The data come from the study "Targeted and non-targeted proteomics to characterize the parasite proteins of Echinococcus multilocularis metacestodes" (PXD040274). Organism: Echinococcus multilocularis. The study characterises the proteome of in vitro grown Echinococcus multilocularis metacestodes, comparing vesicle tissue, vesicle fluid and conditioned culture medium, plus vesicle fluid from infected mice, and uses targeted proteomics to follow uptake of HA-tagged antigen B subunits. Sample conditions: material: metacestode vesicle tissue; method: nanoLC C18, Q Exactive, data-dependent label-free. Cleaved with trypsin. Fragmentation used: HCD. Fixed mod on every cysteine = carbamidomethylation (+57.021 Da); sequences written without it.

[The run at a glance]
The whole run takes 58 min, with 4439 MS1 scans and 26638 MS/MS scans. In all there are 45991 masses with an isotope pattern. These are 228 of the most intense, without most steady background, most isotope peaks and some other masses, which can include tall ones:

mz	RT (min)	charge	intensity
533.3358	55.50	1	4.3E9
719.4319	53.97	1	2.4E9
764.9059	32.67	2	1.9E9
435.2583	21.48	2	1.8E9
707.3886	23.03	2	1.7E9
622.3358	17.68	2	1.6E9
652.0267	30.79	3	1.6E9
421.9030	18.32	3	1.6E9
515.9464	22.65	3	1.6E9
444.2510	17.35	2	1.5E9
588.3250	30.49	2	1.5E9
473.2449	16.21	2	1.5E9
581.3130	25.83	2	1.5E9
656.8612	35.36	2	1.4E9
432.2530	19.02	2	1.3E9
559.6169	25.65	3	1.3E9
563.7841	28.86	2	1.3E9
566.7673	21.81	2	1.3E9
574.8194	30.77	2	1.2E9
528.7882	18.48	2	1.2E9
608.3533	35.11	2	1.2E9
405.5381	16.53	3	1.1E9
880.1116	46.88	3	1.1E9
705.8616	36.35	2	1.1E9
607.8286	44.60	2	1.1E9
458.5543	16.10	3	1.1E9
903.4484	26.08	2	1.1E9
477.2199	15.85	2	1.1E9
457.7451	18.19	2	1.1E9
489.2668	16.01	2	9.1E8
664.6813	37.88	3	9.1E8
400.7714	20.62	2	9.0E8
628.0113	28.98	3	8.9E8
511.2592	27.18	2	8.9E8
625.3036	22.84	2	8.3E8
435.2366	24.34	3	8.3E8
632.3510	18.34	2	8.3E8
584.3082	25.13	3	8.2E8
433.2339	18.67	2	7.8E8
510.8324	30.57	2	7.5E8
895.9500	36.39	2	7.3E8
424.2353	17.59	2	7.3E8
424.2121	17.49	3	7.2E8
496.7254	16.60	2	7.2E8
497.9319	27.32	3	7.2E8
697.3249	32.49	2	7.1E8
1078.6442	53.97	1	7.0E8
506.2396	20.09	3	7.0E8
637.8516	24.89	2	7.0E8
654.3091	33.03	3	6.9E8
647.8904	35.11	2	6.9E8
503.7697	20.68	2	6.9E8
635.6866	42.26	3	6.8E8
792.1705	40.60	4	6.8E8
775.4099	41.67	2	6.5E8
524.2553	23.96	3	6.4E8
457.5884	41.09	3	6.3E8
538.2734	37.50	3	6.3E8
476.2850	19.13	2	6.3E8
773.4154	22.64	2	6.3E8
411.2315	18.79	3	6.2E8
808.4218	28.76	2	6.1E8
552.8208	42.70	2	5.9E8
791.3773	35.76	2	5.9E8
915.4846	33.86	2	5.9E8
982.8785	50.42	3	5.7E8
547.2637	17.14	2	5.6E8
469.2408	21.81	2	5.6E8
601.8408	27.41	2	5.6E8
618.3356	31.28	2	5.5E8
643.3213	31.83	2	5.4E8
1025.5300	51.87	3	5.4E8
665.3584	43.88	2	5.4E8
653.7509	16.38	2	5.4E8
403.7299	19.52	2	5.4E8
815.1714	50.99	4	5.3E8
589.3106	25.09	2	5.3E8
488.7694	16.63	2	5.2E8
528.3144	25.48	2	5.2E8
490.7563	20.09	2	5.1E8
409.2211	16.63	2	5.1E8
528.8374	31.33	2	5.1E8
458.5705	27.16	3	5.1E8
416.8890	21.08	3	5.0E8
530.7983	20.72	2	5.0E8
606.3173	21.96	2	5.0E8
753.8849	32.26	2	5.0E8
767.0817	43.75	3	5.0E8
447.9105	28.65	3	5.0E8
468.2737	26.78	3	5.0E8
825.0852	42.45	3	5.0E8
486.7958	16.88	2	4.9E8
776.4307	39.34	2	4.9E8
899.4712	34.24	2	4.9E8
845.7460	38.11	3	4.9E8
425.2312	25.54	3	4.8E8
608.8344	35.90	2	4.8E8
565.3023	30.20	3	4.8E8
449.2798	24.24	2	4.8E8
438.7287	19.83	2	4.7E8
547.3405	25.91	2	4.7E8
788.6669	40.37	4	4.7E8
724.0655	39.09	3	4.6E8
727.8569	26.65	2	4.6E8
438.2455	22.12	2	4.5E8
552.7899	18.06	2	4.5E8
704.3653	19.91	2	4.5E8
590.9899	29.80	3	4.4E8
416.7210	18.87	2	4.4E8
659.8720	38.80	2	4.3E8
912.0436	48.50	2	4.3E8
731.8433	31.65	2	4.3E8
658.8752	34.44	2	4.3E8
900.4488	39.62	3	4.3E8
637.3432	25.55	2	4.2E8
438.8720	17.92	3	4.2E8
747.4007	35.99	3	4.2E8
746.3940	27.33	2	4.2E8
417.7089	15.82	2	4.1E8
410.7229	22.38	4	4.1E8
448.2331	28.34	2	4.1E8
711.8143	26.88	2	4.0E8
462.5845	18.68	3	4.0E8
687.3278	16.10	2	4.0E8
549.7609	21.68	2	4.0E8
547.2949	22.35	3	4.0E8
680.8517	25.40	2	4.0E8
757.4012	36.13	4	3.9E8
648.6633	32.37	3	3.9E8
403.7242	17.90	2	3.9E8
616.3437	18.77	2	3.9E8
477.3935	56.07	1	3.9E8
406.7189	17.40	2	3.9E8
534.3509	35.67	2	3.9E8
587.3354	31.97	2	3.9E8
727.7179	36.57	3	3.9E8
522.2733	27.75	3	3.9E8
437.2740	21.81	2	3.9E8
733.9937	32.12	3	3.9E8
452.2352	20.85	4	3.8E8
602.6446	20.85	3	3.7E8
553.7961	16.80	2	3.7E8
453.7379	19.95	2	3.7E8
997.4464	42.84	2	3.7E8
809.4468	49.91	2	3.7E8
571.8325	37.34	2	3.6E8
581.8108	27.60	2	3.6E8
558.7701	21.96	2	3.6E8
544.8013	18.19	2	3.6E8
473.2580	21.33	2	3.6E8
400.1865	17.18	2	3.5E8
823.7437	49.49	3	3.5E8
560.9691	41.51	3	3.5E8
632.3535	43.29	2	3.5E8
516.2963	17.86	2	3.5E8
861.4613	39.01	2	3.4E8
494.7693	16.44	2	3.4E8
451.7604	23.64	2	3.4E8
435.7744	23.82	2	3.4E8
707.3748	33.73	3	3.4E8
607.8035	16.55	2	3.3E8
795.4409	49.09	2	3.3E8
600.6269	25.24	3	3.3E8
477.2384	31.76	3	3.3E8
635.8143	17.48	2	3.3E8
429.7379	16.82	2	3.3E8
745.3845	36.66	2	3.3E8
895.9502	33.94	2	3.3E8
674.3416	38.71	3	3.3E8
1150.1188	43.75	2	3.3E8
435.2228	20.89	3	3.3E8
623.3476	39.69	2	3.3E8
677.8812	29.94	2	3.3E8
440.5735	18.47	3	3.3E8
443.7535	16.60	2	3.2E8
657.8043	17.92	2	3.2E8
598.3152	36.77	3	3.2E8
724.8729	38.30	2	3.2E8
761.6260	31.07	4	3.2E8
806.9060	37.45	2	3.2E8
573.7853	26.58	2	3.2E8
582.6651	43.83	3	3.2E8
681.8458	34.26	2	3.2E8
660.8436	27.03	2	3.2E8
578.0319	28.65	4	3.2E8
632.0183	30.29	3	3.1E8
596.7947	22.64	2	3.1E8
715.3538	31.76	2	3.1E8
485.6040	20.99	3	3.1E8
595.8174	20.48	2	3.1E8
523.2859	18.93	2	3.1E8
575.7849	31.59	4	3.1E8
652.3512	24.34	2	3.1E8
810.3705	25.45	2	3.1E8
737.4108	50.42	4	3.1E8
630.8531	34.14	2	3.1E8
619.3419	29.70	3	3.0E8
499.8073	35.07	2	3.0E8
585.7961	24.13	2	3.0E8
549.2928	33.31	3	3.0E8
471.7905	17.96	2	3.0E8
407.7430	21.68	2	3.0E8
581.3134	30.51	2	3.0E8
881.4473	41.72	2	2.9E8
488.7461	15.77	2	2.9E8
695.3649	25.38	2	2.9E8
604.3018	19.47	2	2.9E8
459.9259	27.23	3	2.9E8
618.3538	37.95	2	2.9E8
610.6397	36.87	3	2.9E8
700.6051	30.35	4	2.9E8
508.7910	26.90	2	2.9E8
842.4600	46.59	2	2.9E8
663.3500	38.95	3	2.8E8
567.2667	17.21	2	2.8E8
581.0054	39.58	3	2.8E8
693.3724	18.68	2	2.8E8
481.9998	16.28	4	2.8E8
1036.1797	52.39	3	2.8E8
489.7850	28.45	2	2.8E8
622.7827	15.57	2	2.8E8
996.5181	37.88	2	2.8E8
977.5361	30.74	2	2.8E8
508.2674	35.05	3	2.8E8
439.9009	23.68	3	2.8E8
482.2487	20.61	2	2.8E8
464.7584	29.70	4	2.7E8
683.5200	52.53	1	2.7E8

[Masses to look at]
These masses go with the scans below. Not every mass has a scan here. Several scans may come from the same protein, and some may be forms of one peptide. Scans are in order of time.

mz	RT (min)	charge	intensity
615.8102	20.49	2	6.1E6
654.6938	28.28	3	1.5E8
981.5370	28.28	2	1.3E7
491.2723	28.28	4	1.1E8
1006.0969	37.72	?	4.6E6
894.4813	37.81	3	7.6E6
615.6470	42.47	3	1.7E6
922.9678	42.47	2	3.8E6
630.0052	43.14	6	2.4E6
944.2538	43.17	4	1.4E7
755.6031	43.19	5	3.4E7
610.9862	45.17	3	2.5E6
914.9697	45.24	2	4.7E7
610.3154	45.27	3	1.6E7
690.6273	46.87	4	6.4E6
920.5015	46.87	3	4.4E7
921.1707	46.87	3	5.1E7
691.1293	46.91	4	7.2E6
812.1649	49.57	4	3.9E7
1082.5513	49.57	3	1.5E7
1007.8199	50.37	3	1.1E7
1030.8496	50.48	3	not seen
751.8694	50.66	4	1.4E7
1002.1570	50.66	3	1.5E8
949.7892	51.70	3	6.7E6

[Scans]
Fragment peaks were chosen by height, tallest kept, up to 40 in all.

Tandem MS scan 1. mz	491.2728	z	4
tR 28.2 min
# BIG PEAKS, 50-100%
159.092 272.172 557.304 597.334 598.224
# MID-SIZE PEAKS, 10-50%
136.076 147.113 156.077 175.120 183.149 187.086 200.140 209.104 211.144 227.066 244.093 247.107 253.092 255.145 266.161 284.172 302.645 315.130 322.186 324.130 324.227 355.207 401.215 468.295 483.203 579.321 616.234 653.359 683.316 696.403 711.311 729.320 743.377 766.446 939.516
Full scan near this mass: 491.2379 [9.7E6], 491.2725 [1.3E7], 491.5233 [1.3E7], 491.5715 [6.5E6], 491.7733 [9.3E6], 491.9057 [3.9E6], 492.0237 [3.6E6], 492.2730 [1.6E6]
Labelled peaks: 597.334 [y5], 696.403 [y6], 244.093 [b2], 284.172 [y2], 355.207 [y3], 468.295 [y4], 266.161 [y2-H2O], 579.321 [y5-H2O], 653.359 [b6], 939.516 [y9], 315.130 [b3], 766.446 [b7], 324.227 [PLL internal], 227.066 [b2-NH3], 322.186 [IAH internal], 147.113 [y1]
Putative peptide: DQAKPLLQEGSVVEIAHK
Match probability: 0.99
Protein: Aldo keto reductase family 1 member B4 (EmuJ_000156300, A0A087VZT1)
Looks chimeric with: EYAHDIWGVEPR [z=3] - 175.120 [y1], 272.172 [y2], 401.215 [y3], 557.304 [y5], 616.234 [b5], 729.320 [b6], 743.377 [y6]

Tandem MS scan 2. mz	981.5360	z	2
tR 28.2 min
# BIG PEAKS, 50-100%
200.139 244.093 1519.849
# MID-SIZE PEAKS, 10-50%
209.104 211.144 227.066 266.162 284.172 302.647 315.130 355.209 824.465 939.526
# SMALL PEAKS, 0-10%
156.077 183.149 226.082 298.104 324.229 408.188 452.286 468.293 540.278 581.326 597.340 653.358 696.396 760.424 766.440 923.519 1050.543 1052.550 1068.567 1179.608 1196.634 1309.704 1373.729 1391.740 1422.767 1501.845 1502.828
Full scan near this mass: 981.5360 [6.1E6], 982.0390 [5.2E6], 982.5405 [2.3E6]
Same neutral mass as scan 1, at another charge and at about the same time. Recurring here: that scan's b6, b7, y2, y3, y4, y5, y6 and y9.
Labelled peaks: 244.093 [b2], 1519.849 [y14], 200.139 [AK internal], 315.130 [b3], 284.172 [y2], 266.162 [y2-H2O], 824.465 [y15++], 355.209 [y3], 227.066 [b2-NH3], 939.526 [y9], 209.104 [AH internal], 211.144 [PL internal], 1501.845 [y14-H2O], 597.340 [y5], 1068.567 [y10], 1309.704 [y12], 1179.608 [y11-NH3], 1196.634 [y11], 468.293 [y4], 696.396 [y6], 324.229 [PLL internal], 581.326 [PLLQE internal], 298.104 [b3-NH3], 452.286 [PLLQ internal], 760.424 [y14++], 1502.828 [y14-NH3], 183.149 [PL-CO internal], 540.278 [b5], 226.082 [b2-H2O], 766.440 [b7], 653.358 [b6], 1422.767 [y13], 1050.543 [y10-H2O]
Putative peptide: DQAKPLLQEGSVVEIAHK
Match probability: 0.99
Protein: Aldo keto reductase family 1 member B4 (EmuJ_000156300, A0A087VZT1)

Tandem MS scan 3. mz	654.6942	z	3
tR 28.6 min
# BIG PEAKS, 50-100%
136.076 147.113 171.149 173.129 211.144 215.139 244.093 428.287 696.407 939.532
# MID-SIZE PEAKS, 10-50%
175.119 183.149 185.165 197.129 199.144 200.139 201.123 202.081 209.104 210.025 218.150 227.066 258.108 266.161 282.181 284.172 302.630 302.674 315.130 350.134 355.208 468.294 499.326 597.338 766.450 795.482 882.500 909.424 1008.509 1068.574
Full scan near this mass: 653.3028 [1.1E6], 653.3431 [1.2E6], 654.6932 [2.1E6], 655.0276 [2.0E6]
The same neutral mass as scan 1, at another charge and at about the same time. The peaks in common include that scan's b7, y1, y2, y3, y4, y5, y6 and y9.
Labelled peaks: 244.093 [b2], 147.113 [y1], 696.407 [y6], 939.532 [y9], 597.338 [y5], 284.172 [y2], 355.208 [y3], 766.450 [b7], 315.130 [b3], 1068.574 [y10], 266.161 [y2-H2O], 468.294 [y4], 227.066 [b2-NH3], 795.482 [y7], 882.500 [y8]
Putative peptide: DQAKPLLQEGSVVEIAHK
Match probability: 0.99
Protein: Aldo keto reductase family 1 member B4 (EmuJ_000156300, A0A087VZT1)

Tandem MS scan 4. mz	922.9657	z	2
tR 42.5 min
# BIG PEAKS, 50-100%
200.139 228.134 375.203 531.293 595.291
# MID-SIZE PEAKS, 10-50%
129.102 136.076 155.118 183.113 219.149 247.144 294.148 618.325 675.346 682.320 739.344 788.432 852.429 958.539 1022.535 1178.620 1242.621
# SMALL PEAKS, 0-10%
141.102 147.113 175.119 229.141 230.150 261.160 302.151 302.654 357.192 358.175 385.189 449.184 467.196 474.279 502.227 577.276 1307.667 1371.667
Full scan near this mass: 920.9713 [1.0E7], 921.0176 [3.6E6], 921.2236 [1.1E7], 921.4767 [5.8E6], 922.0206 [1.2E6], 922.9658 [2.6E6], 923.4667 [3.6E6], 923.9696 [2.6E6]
Labelled peaks: 200.139 [a2], 228.134 [b2], 595.291 [y5], 375.203 [b3], 531.293 [y5-CH4SO], 739.344 [y7], 219.149 [FV-CO internal], 675.346 [y7-CH4SO], 129.102 [y1-H2O], 136.076 [Imm-Y], 1022.535 [y10], 247.144 [FV internal], 958.539 [y10-CH4SO], 852.429 [y8], 294.148 [y2], 788.432 [y8-CH4SO], 1178.620 [y12-CH4SO], 682.320 [y6], 618.325 [y6-CH4SO], 1242.621 [y12], 1307.667 [y13-CH4SO], 147.113 [y1], 449.184 [PGFM(ox) internal], 1371.667 [y13], 357.192 [b3-H2O], 302.151 [PGF internal], 230.150 [y2-CH4SO], 261.160 [IF internal], 358.175 [b3-NH3]
Putative peptide: NIFVEGYGLLGSPGFM(ox)K
Match probability: 0.99
Protein: Aldo keto reductase family 1 member B4 (EmuJ_000156300, A0A087VZT1)

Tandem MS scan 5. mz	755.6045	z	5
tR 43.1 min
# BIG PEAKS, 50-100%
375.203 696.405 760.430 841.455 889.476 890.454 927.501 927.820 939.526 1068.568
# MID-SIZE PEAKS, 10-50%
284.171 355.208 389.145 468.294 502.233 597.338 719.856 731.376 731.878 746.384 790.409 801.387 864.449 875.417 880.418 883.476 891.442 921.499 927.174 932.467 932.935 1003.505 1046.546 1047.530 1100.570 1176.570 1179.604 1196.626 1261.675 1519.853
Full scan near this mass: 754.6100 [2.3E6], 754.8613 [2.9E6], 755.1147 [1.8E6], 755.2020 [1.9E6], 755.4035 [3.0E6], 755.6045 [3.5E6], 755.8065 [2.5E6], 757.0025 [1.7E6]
Labelled peaks: 927.501 [y26+++ iso1], 889.476 [y25+++], 841.455 [y23+++], 375.203 [b3], 939.526 [y9], 696.405 [y6], 1068.568 [y10], 760.430 [y14++], 1519.853 [y14], 927.174 [y26+++], 284.171 [y2], 597.338 [y5], 1261.675 [y23++], 355.208 [y3], 880.418 [b8], 468.294 [y4], 1196.626 [y11], 1179.604 [y11-NH3]
Putative peptide: NIFVEGYGLLGSPGFMKDQAKPLLQEGSVVEIAHK as its M+2 isotope
Match probability: 0.90
Protein: Aldo keto reductase family 1 member B4 (EmuJ_000156300, A0A087VZT1)

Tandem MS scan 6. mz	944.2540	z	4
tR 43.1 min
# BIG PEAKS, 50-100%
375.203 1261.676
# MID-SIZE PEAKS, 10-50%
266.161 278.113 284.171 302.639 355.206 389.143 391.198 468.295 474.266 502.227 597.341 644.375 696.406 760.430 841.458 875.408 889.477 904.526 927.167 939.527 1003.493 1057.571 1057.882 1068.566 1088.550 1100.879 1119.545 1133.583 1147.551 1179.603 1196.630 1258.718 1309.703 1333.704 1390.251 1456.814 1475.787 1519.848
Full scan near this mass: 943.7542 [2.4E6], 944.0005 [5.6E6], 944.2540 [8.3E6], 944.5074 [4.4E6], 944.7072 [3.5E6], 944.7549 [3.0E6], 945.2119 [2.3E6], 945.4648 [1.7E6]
Labelled peaks: 375.203 [b3], 1261.676 [y23++], 1519.848 [y14], 1333.704 [y25++], 284.171 [y2], 939.527 [y9], 1068.566 [y10], 355.206 [y3], 760.430 [y14++], 1390.251 [y26++], 1196.630 [y11], 278.113 [GYG internal], 597.341 [y5], 1179.603 [y11-NH3], 468.295 [y4], 696.406 [y6], 889.477 [y25+++], 1309.703 [y12], 266.161 [y2-H2O], 841.458 [y23+++], 927.167 [y26+++], 391.198 [GYGL internal], 474.266 [b4]
Putative peptide: NIFVEGYGLLGSPGFMKDQAKPLLQEGSVVEIAHK as its M+2 isotope
Match probability: 0.90
Protein: Aldo keto reductase family 1 member B4 (EmuJ_000156300, A0A087VZT1)

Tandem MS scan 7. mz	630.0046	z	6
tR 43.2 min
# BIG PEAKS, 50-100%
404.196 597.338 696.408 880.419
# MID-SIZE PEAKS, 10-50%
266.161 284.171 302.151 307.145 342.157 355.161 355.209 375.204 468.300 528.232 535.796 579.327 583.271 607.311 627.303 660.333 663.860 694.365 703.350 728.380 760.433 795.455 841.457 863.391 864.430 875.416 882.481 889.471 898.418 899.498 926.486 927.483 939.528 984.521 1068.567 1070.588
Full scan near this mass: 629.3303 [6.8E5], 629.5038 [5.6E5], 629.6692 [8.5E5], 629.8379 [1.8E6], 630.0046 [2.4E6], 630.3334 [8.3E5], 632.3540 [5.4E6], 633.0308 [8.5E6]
Labelled peaks: 696.408 [y6], 597.338 [y5], 880.419 [b8], 284.171 [y2], 939.528 [y9], 355.209 [y3], 375.204 [b3], 468.300 [y4], 1068.567 [y10], 863.391 [b8-NH3], 889.471 [y25+++], 266.161 [y2-H2O], 841.457 [y23+++], 302.151 [PGF internal], 660.333 [b6], 760.433 [y14++], 579.327 [y5-H2O]
Putative peptide: NIFVEGYGLLGSPGFMKDQAKPLLQEGSVVEIAHK as its M+3 isotope
Match probability: 0.90
Protein: Aldo keto reductase family 1 member B4 (EmuJ_000156300, A0A087VZT1)

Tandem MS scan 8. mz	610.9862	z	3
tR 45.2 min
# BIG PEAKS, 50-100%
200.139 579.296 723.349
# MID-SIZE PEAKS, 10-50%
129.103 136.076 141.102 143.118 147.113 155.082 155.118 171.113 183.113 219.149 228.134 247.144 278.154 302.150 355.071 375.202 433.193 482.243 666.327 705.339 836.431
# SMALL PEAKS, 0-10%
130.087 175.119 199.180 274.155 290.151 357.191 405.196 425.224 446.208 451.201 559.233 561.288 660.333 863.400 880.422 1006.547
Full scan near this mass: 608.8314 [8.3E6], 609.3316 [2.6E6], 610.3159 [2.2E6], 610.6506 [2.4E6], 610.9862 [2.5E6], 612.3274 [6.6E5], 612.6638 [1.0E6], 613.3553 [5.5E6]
Labelled peaks: 200.139 [a2], 579.296 [y5], 723.349 [y7], 136.076 [Imm-Y], 228.134 [b2], 302.150 [PGF internal], 836.431 [y8], 375.202 [b3], 219.149 [FV-CO internal], 278.154 [y2], 129.103 [y1-H2O], 155.082 [PG internal], 666.327 [y6], 147.113 [y1], 705.339 [y7-H2O], 247.144 [FV internal], 143.118 [GL-CO internal], 433.193 [PGFM internal], 171.113 [GL internal], 482.243 [y4], 425.224 [y3], 880.422 [b8], 130.087 [y1-NH3], 290.151 [y5++], 357.191 [b3-H2O], 660.333 [b6], 1006.547 [y10], 863.400 [b8-NH3]
Putative peptide: NIFVEGYGLLGSPGFMK as its M+2 isotope
Match probability: 0.99
Protein: Aldo keto reductase family 1 member B4 (EmuJ_000156300, A0A087VZT1)

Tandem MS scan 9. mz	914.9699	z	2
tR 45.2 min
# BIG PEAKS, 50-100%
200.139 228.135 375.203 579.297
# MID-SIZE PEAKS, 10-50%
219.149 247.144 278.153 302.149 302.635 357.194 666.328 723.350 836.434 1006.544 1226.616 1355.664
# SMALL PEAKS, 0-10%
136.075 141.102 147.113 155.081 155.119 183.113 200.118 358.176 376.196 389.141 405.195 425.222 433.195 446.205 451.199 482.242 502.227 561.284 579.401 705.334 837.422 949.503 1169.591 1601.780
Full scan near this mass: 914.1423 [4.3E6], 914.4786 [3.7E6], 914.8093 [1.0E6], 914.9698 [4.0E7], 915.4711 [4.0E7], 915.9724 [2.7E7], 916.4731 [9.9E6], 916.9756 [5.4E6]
Compared with scan 4, the neutral mass is about 15.99 Da lighter. Shared peaks include scan 4's b2, b3 and y1. Moved by the same mass: scan 4's y2 to 278.153, y5 to 579.297, y6 to 666.328, y7 to 723.350, y8 to 836.434.
Labelled peaks: 200.139 [a2], 579.297 [y5], 228.135 [b2], 375.203 [b3], 723.350 [y7], 1006.544 [y10], 1226.616 [y12], 836.434 [y8], 219.149 [FV-CO internal], 666.328 [y6], 302.149 [PGF internal], 1355.664 [y13], 247.144 [FV internal], 278.153 [y2], 357.194 [b3-H2O], 147.113 [y1], 425.222 [y3], 482.242 [y4], 705.334 [y7-H2O], 1169.591 [y11], 136.075 [Imm-Y], 358.176 [b3-NH3], 155.081 [PG internal]
Putative peptide: NIFVEGYGLLGSPGFMK
Match probability: 0.99
Protein: Aldo keto reductase family 1 member B4 (EmuJ_000156300, A0A087VZT1)

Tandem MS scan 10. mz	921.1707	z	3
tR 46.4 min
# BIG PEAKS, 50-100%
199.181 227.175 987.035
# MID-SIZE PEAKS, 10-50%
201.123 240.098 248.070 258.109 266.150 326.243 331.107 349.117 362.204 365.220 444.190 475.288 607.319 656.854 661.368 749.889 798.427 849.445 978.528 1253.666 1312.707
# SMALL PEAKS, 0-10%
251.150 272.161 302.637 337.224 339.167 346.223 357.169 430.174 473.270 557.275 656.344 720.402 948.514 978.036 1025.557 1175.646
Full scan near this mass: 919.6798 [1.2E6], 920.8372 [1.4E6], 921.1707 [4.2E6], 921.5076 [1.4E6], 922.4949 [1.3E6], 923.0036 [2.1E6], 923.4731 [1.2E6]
Labelled peaks: 987.035 [y17++], 227.175 [b2], 199.181 [a2], 661.368 [y5], 331.107 [SCT-H2O internal], 475.288 [y4], 365.220 [PPAV internal], 978.528 [y17-NH3++], 362.204 [y3], 349.117 [SCT internal], 798.427 [y6], 266.150 [PPA internal], 607.319 [PPAVNQ internal], 1253.666 [y10], 248.070 [SC internal], 326.243 [b3], 1025.557 [y8], 656.344 [b6-H2O], 251.150 [LH internal], 978.036 [y17-H2O++]
Putative peptide: ILVSCTIPPAVNQIEVNLHWLNTK as its M+2 isotope
Match probability: 0.90
Protein: Aldo keto reductase family 1 member B4 (EmuJ_000156300, A0A087VZT1)

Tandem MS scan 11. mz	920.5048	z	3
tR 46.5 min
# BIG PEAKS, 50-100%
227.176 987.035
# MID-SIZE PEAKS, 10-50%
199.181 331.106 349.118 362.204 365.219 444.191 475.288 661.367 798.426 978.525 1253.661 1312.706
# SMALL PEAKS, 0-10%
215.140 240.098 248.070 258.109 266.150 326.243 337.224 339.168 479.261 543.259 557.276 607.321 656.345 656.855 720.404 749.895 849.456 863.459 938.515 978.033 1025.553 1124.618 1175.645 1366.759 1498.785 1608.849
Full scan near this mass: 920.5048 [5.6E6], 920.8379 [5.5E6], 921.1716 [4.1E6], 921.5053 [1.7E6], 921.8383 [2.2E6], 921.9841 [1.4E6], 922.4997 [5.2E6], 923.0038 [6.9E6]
Labelled peaks: 987.035 [y17++], 227.176 [b2], 199.181 [a2], 661.367 [y5], 978.525 [y17-NH3++], 331.106 [SCT-H2O internal], 475.288 [y4], 362.204 [y3], 365.219 [PPAV internal], 798.426 [y6], 1253.661 [y10], 349.118 [SCT internal], 326.243 [b3], 607.321 [PPAVNQ internal], 1025.553 [y8], 266.150 [PPA internal], 248.070 [SC internal], 1366.759 [y11], 656.345 [b6-H2O], 938.515 [y16++], 978.033 [y17-H2O++], 479.261 [PPAVN internal], 1124.618 [y9], 215.140 [TI internal], 1608.849 [y13]
Putative peptide: ILVSCTIPPAVNQIEVNLHWLNTK
Match probability: 0.99
Protein: Aldo keto reductase family 1 member B4 (EmuJ_000156300, A0A087VZT1)

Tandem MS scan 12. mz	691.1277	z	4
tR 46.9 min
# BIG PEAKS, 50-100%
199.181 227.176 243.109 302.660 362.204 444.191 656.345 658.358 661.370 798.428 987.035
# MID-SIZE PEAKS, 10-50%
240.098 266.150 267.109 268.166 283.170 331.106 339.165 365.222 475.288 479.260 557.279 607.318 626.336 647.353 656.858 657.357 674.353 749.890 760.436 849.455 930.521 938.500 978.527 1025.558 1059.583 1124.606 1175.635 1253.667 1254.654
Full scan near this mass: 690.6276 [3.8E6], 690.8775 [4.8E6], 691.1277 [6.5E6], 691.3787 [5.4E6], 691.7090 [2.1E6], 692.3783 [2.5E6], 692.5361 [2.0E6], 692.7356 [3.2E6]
Labelled peaks: 987.035 [y17++], 227.176 [b2], 199.181 [a2], 658.358 [y17+++], 661.370 [y5], 798.428 [y6], 243.109 [NQ internal], 362.204 [y3], 656.345 [b6-H2O], 266.150 [PPA internal], 1025.558 [y8], 475.288 [y4], 607.318 [PPAVNQ internal], 674.353 [b6], 365.222 [PPAV internal], 1253.667 [y10], 938.500 [y16++], 479.260 [PPAVN internal], 978.527 [y17-NH3++], 268.166 [PAV internal]
Putative peptide: ILVSCTIPPAVNQIEVNLHWLNTK as its M+2 isotope
Match probability: 0.90
Protein: Aldo keto reductase family 1 member B4 (EmuJ_000156300, A0A087VZT1)

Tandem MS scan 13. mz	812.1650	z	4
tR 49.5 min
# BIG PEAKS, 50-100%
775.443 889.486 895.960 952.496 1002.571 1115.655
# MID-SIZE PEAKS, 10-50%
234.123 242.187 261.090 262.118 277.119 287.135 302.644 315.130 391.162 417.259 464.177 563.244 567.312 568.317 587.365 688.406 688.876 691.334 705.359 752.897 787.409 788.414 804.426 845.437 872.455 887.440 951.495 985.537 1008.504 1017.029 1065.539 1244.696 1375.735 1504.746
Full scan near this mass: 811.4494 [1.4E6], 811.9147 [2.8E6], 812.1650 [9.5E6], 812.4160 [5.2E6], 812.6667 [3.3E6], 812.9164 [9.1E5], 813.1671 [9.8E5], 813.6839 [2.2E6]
Labelled peaks: 1002.571 [y9], 889.486 [y8], 775.443 [y7], 895.960 [y16++], 952.496 [y17++], 1115.655 [y10], 262.118 [NF internal], 804.426 [b7], 1244.696 [y11], 1065.539 [b9], 587.365 [y5], 845.437 [y15++], 688.406 [y6], 788.414 [y14++], 1375.735 [y12], 951.495 [b8], 705.359 [b6], 277.119 [FE internal], 752.897 [y13++], 261.090 [EM internal], 234.123 [NF-CO internal], 872.455 [y8-NH3], 315.130 [NAE internal], 1017.029 [y18++], 417.259 [y3], 985.537 [y9-NH3], 242.187 [b2], 464.177 [SNFD internal], 391.162 [NFE internal], 787.409 [b7-NH3], 1008.504 [y18-NH3++], 287.135 [TNA internal], 887.440 [y16-NH3++]
Putative peptide: IKSNFDVFNFELTNAEMEILNSTGLNKR as its M+1 isotope
Match probability: 0.99
Protein: Aldo keto reductase family 1 member B4 (EmuJ_000156300, A0A087VZT1)

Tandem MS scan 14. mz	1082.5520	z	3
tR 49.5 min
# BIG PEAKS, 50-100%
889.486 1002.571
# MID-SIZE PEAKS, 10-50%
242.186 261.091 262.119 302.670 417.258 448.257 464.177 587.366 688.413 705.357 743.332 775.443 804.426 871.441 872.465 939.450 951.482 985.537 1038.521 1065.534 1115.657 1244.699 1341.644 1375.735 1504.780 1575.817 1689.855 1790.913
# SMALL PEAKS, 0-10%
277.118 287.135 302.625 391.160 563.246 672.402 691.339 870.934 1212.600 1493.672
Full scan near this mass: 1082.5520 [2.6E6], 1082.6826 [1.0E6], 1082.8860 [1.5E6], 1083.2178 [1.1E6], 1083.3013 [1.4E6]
Labelled peaks: 889.486 [y8], 1002.571 [y9], 1115.657 [y10], 775.443 [y7], 1244.699 [y11], 1375.735 [y12], 587.366 [y5], 688.413 [y6], 262.119 [NF internal], 804.426 [b7], 1504.780 [y13], 242.186 [b2], 705.357 [b6], 1341.644 [b11], 872.465 [y8-NH3], 951.482 [b8], 417.258 [y3], 261.091 [EM internal], 985.537 [y9-NH3], 464.177 [SNFD internal], 1065.534 [b9], 1575.817 [y14], 1790.913 [y16], 871.441 [b15++ iso1], 1689.855 [y15], 277.118 [FE internal], 287.135 [TNA internal], 1212.600 [b10], 870.934 [b15++], 391.160 [NFE internal]
Putative peptide: IKSNFDVFNFELTNAEMEILNSTGLNKR as its M+1 isotope
Match probability: 0.99
Protein: Aldo keto reductase family 1 member B4 (EmuJ_000156300, A0A087VZT1)

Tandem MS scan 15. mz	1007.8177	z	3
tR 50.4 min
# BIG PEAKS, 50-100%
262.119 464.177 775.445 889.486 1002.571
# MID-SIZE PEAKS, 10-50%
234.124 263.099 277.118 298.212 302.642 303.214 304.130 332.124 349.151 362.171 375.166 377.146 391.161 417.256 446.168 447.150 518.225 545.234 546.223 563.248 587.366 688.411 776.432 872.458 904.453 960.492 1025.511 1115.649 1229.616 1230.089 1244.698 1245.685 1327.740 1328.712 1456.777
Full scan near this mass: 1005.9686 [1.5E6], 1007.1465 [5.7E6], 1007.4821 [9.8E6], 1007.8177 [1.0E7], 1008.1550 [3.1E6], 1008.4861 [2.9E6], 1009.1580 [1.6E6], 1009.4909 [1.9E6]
Labelled peaks: 1002.571 [y9], 889.486 [y8], 464.177 [b4], 262.119 [NF internal], 775.445 [y7], 447.150 [b4-NH3], 1115.649 [y10], 587.366 [y5], 349.151 [b3], 391.161 [NFE internal], 688.411 [y6], 362.171 [FDV internal], 1244.698 [y11], 1229.616 [y21++], 234.124 [NF-CO internal], 332.124 [b3-NH3], 417.256 [y3], 563.248 [b5], 904.453 [y16++], 446.168 [b4-H2O], 1327.740 [y12-CH4SO], 277.118 [FE internal], 872.458 [y8-NH3], 1456.777 [y13-CH4SO], 377.146 [NFD internal], 1025.511 [y18++], 546.223 [b5-NH3], 303.214 [y2], 545.234 [b5-H2O]
Putative peptide: SNFDVFNFELTN(deam)AEM(ox)EILNSTGLNKR as its M+1 isotope
Match probability: 0.80
Next best: SNFDVFN(deam)FELTNAEM(ox)EILNSTGLNKR as its M+1 isotope, probability 0.05
Protein: Aldo keto reductase family 1 member B4 (EmuJ_000156300, A0A087VZT1)

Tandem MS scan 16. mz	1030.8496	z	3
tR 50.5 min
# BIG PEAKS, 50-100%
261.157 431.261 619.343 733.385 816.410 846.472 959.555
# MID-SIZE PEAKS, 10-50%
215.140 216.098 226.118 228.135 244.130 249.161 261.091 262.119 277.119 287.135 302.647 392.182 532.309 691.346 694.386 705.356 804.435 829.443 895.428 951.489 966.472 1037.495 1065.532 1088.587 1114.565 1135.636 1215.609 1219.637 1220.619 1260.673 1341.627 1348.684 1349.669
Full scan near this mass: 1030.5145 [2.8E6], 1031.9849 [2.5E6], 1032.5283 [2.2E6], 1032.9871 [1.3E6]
Labelled peaks: 846.472 [y8], 733.385 [y7], 261.157 [y2], 619.343 [y6], 959.555 [y9], 431.261 [y4], 262.119 [NF internal], 1219.637 [y11], 1088.587 [y10], 532.309 [y5], 1348.684 [y12], 804.435 [b7], 277.119 [FE internal], 829.443 [y8-NH3], 705.356 [b6], 261.091 [EM internal], 1341.627 [b11], 287.135 [TNA internal], 228.135 [LN internal], 951.489 [b8], 244.130 [y2-NH3], 216.098 [TN internal], 1065.532 [b9], 215.140 [LT internal]
Putative peptide: IKSNFDVFNFELTNAEMEILNSTGLNK as its M+2 isotope
Match probability: 0.95
Protein: Aldo keto reductase family 1 member B4 (EmuJ_000156300, A0A087VZT1)

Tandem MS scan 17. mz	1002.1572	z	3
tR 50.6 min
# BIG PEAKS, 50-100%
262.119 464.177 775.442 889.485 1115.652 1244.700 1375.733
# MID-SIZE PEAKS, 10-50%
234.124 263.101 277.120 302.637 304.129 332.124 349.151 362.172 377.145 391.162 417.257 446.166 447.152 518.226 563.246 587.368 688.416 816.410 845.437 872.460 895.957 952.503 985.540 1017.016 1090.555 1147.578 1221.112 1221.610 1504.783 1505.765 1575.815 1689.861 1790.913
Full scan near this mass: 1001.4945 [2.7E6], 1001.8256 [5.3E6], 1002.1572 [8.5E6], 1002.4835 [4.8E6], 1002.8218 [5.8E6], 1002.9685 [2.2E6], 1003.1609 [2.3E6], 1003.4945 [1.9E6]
Labelled peaks: 889.485 [y8], 464.177 [b4], 262.119 [NF internal], 1115.652 [y10], 775.442 [y7], 1244.700 [y11], 1375.733 [y12], 447.152 [b4-NH3], 1504.783 [y13], 563.246 [b5], 1221.610 [y21++ iso1], 263.101 [FD internal], 688.416 [y6], 349.151 [b3], 587.368 [y5], 391.162 [NFE internal], 1575.815 [y14], 1090.555 [y19++], 1689.861 [y15], 446.166 [b4-H2O], 1790.913 [y16], 234.124 [NF-CO internal], 277.120 [FE internal], 1017.016 [y18++], 417.257 [y3], 952.503 [y17++], 362.172 [FDV internal], 1221.112 [y21++], 895.957 [y16++], 1147.578 [y20++], 332.124 [b3-NH3], 872.460 [y8-NH3], 377.145 [NFD internal], 985.540 [y9-NH3], 845.437 [y15++]
Putative peptide: SNFDVFNFELTNAEMEILNSTGLNKR as its M+1 isotope
Match probability: 0.99
Protein: Aldo keto reductase family 1 member B4 (EmuJ_000156300, A0A087VZT1)

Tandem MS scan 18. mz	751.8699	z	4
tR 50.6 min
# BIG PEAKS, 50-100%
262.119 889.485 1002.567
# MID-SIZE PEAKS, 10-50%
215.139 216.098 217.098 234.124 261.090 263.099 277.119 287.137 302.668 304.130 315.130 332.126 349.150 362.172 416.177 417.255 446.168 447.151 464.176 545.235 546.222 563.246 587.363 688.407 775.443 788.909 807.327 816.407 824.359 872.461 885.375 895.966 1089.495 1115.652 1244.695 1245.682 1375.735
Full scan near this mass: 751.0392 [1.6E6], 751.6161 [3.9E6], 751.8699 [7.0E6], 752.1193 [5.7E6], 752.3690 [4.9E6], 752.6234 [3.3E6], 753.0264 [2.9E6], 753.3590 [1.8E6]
Labelled peaks: 889.485 [y8], 1002.567 [y9], 262.119 [NF internal], 775.443 [y7], 1115.652 [y10], 688.407 [y6], 1244.695 [y11], 261.090 [EM internal], 464.176 [b4], 563.246 [b5], 234.124 [NF-CO internal], 447.151 [b4-NH3], 587.363 [y5], 216.098 [TN internal], 277.119 [FE internal], 215.139 [LT internal], 1375.735 [y12], 872.461 [y8-NH3], 332.126 [b3-NH3], 349.150 [b3], 417.255 [y3], 315.130 [NAE internal], 287.137 [TNA internal], 545.235 [b5-H2O], 446.168 [b4-H2O], 416.177 [TNAE internal], 362.172 [FDV internal], 824.359 [b7], 807.327 [b7-NH3], 546.222 [b5-NH3]
Putative peptide: SNFDVFNFELTNAEMEILNSTGLNKR as its M+1 isotope
Match probability: 0.99
Protein: Aldo keto reductase family 1 member B4 (EmuJ_000156300, A0A087VZT1)

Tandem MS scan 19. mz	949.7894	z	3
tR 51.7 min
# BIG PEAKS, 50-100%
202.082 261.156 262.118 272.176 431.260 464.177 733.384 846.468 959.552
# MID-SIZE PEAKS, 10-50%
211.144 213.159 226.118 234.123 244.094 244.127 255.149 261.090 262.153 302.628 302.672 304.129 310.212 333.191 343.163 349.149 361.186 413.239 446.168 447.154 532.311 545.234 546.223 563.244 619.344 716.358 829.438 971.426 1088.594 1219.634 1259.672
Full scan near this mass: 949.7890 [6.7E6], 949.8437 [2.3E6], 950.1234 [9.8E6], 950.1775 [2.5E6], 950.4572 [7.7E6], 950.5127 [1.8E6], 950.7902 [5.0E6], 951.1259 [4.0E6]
Labelled peaks: 733.384 [y7], 202.082 [b2], 846.468 [y8], 261.156 [y2], 262.118 [NF internal], 959.552 [y9], 431.260 [y4], 464.177 [b4], 619.344 [y6], 563.244 [b5], 1088.594 [y10], 532.311 [y5], 261.090 [EM internal], 1219.634 [y11], 716.358 [y7-NH3], 447.154 [b4-NH3], 349.149 [b3], 971.426 [b8], 244.127 [y2-NH3], 829.438 [y8-NH3], 546.223 [b5-NH3], 545.234 [b5-H2O], 446.168 [b4-H2O], 234.123 [NF-CO internal], 361.186 [VFN internal]
Putative peptide: SNFDVFNFELTNAEMEILNSTGLNK
Match probability: 0.99
Protein: Aldo keto reductase family 1 member B4 (EmuJ_000156300, A0A087VZT1)

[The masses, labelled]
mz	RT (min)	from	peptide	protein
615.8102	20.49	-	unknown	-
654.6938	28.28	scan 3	DQAKPLLQEGSVVEIAHK	Aldo keto reductase family 1 member B4 (A0A087VZT1)
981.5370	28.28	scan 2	DQAKPLLQEGSVVEIAHK	Aldo keto reductase family 1 member B4 (A0A087VZT1)
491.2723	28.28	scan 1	DQAKPLLQEGSVVEIAHK	Aldo keto reductase family 1 member B4 (A0A087VZT1)
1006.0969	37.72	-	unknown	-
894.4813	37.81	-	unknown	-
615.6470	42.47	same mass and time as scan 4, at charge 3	NIFVEGYGLLGSPGFM(ox)K	Aldo keto reductase family 1 member B4 (A0A087VZT1)
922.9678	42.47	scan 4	NIFVEGYGLLGSPGFM(ox)K	Aldo keto reductase family 1 member B4 (A0A087VZT1)
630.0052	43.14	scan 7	NIFVEGYGLLGSPGFMKDQAKPLLQEGSVVEIAHK as its M+3 isotope	Aldo keto reductase family 1 member B4 (A0A087VZT1)
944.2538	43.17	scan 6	NIFVEGYGLLGSPGFMKDQAKPLLQEGSVVEIAHK as its M+2 isotope	Aldo keto reductase family 1 member B4 (A0A087VZT1)
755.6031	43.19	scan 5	NIFVEGYGLLGSPGFMKDQAKPLLQEGSVVEIAHK as its M+2 isotope	Aldo keto reductase family 1 member B4 (A0A087VZT1)
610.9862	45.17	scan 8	NIFVEGYGLLGSPGFMK as its M+2 isotope	Aldo keto reductase family 1 member B4 (A0A087VZT1)
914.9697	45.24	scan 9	NIFVEGYGLLGSPGFMK	Aldo keto reductase family 1 member B4 (A0A087VZT1)
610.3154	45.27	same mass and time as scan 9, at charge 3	NIFVEGYGLLGSPGFMK	Aldo keto reductase family 1 member B4 (A0A087VZT1)
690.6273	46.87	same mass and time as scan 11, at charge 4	ILVSCTIPPAVNQIEVNLHWLNTK	Aldo keto reductase family 1 member B4 (A0A087VZT1)
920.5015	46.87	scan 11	ILVSCTIPPAVNQIEVNLHWLNTK	Aldo keto reductase family 1 member B4 (A0A087VZT1)
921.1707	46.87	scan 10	ILVSCTIPPAVNQIEVNLHWLNTK as its M+2 isotope	Aldo keto reductase family 1 member B4 (A0A087VZT1)
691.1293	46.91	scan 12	ILVSCTIPPAVNQIEVNLHWLNTK as its M+2 isotope	Aldo keto reductase family 1 member B4 (A0A087VZT1)
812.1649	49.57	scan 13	IKSNFDVFNFELTNAEMEILNSTGLNKR as its M+1 isotope	Aldo keto reductase family 1 member B4 (A0A087VZT1)
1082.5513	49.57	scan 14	IKSNFDVFNFELTNAEMEILNSTGLNKR as its M+1 isotope	Aldo keto reductase family 1 member B4 (A0A087VZT1)
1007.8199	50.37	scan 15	SNFDVFNFELTN(deam)AEM(ox)EILNSTGLNKR as its M+1 isotope (uncertain)	Aldo keto reductase family 1 member B4 (A0A087VZT1)
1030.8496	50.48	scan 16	IKSNFDVFNFELTNAEMEILNSTGLNK as its M+2 isotope	Aldo keto reductase family 1 member B4 (A0A087VZT1)
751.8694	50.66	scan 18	SNFDVFNFELTNAEMEILNSTGLNKR as its M+1 isotope	Aldo keto reductase family 1 member B4 (A0A087VZT1)
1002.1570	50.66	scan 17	SNFDVFNFELTNAEMEILNSTGLNKR as its M+1 isotope	Aldo keto reductase family 1 member B4 (A0A087VZT1)
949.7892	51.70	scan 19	SNFDVFNFELTNAEMEILNSTGLNK	Aldo keto reductase family 1 member B4 (A0A087VZT1)

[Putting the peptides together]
- Scans 1, 2, 3, 4, 5, 6, 7, 8, 9, 10, 11, 12, 13, 14, 15, 16, 17, 18 and 19: 8 peptides of Aldo keto reductase family 1 member B4 (EmuJ_000156300, A0A087VZT1). These scans cover residues 26-49, 58-92 and 122-149 of its 340 residues.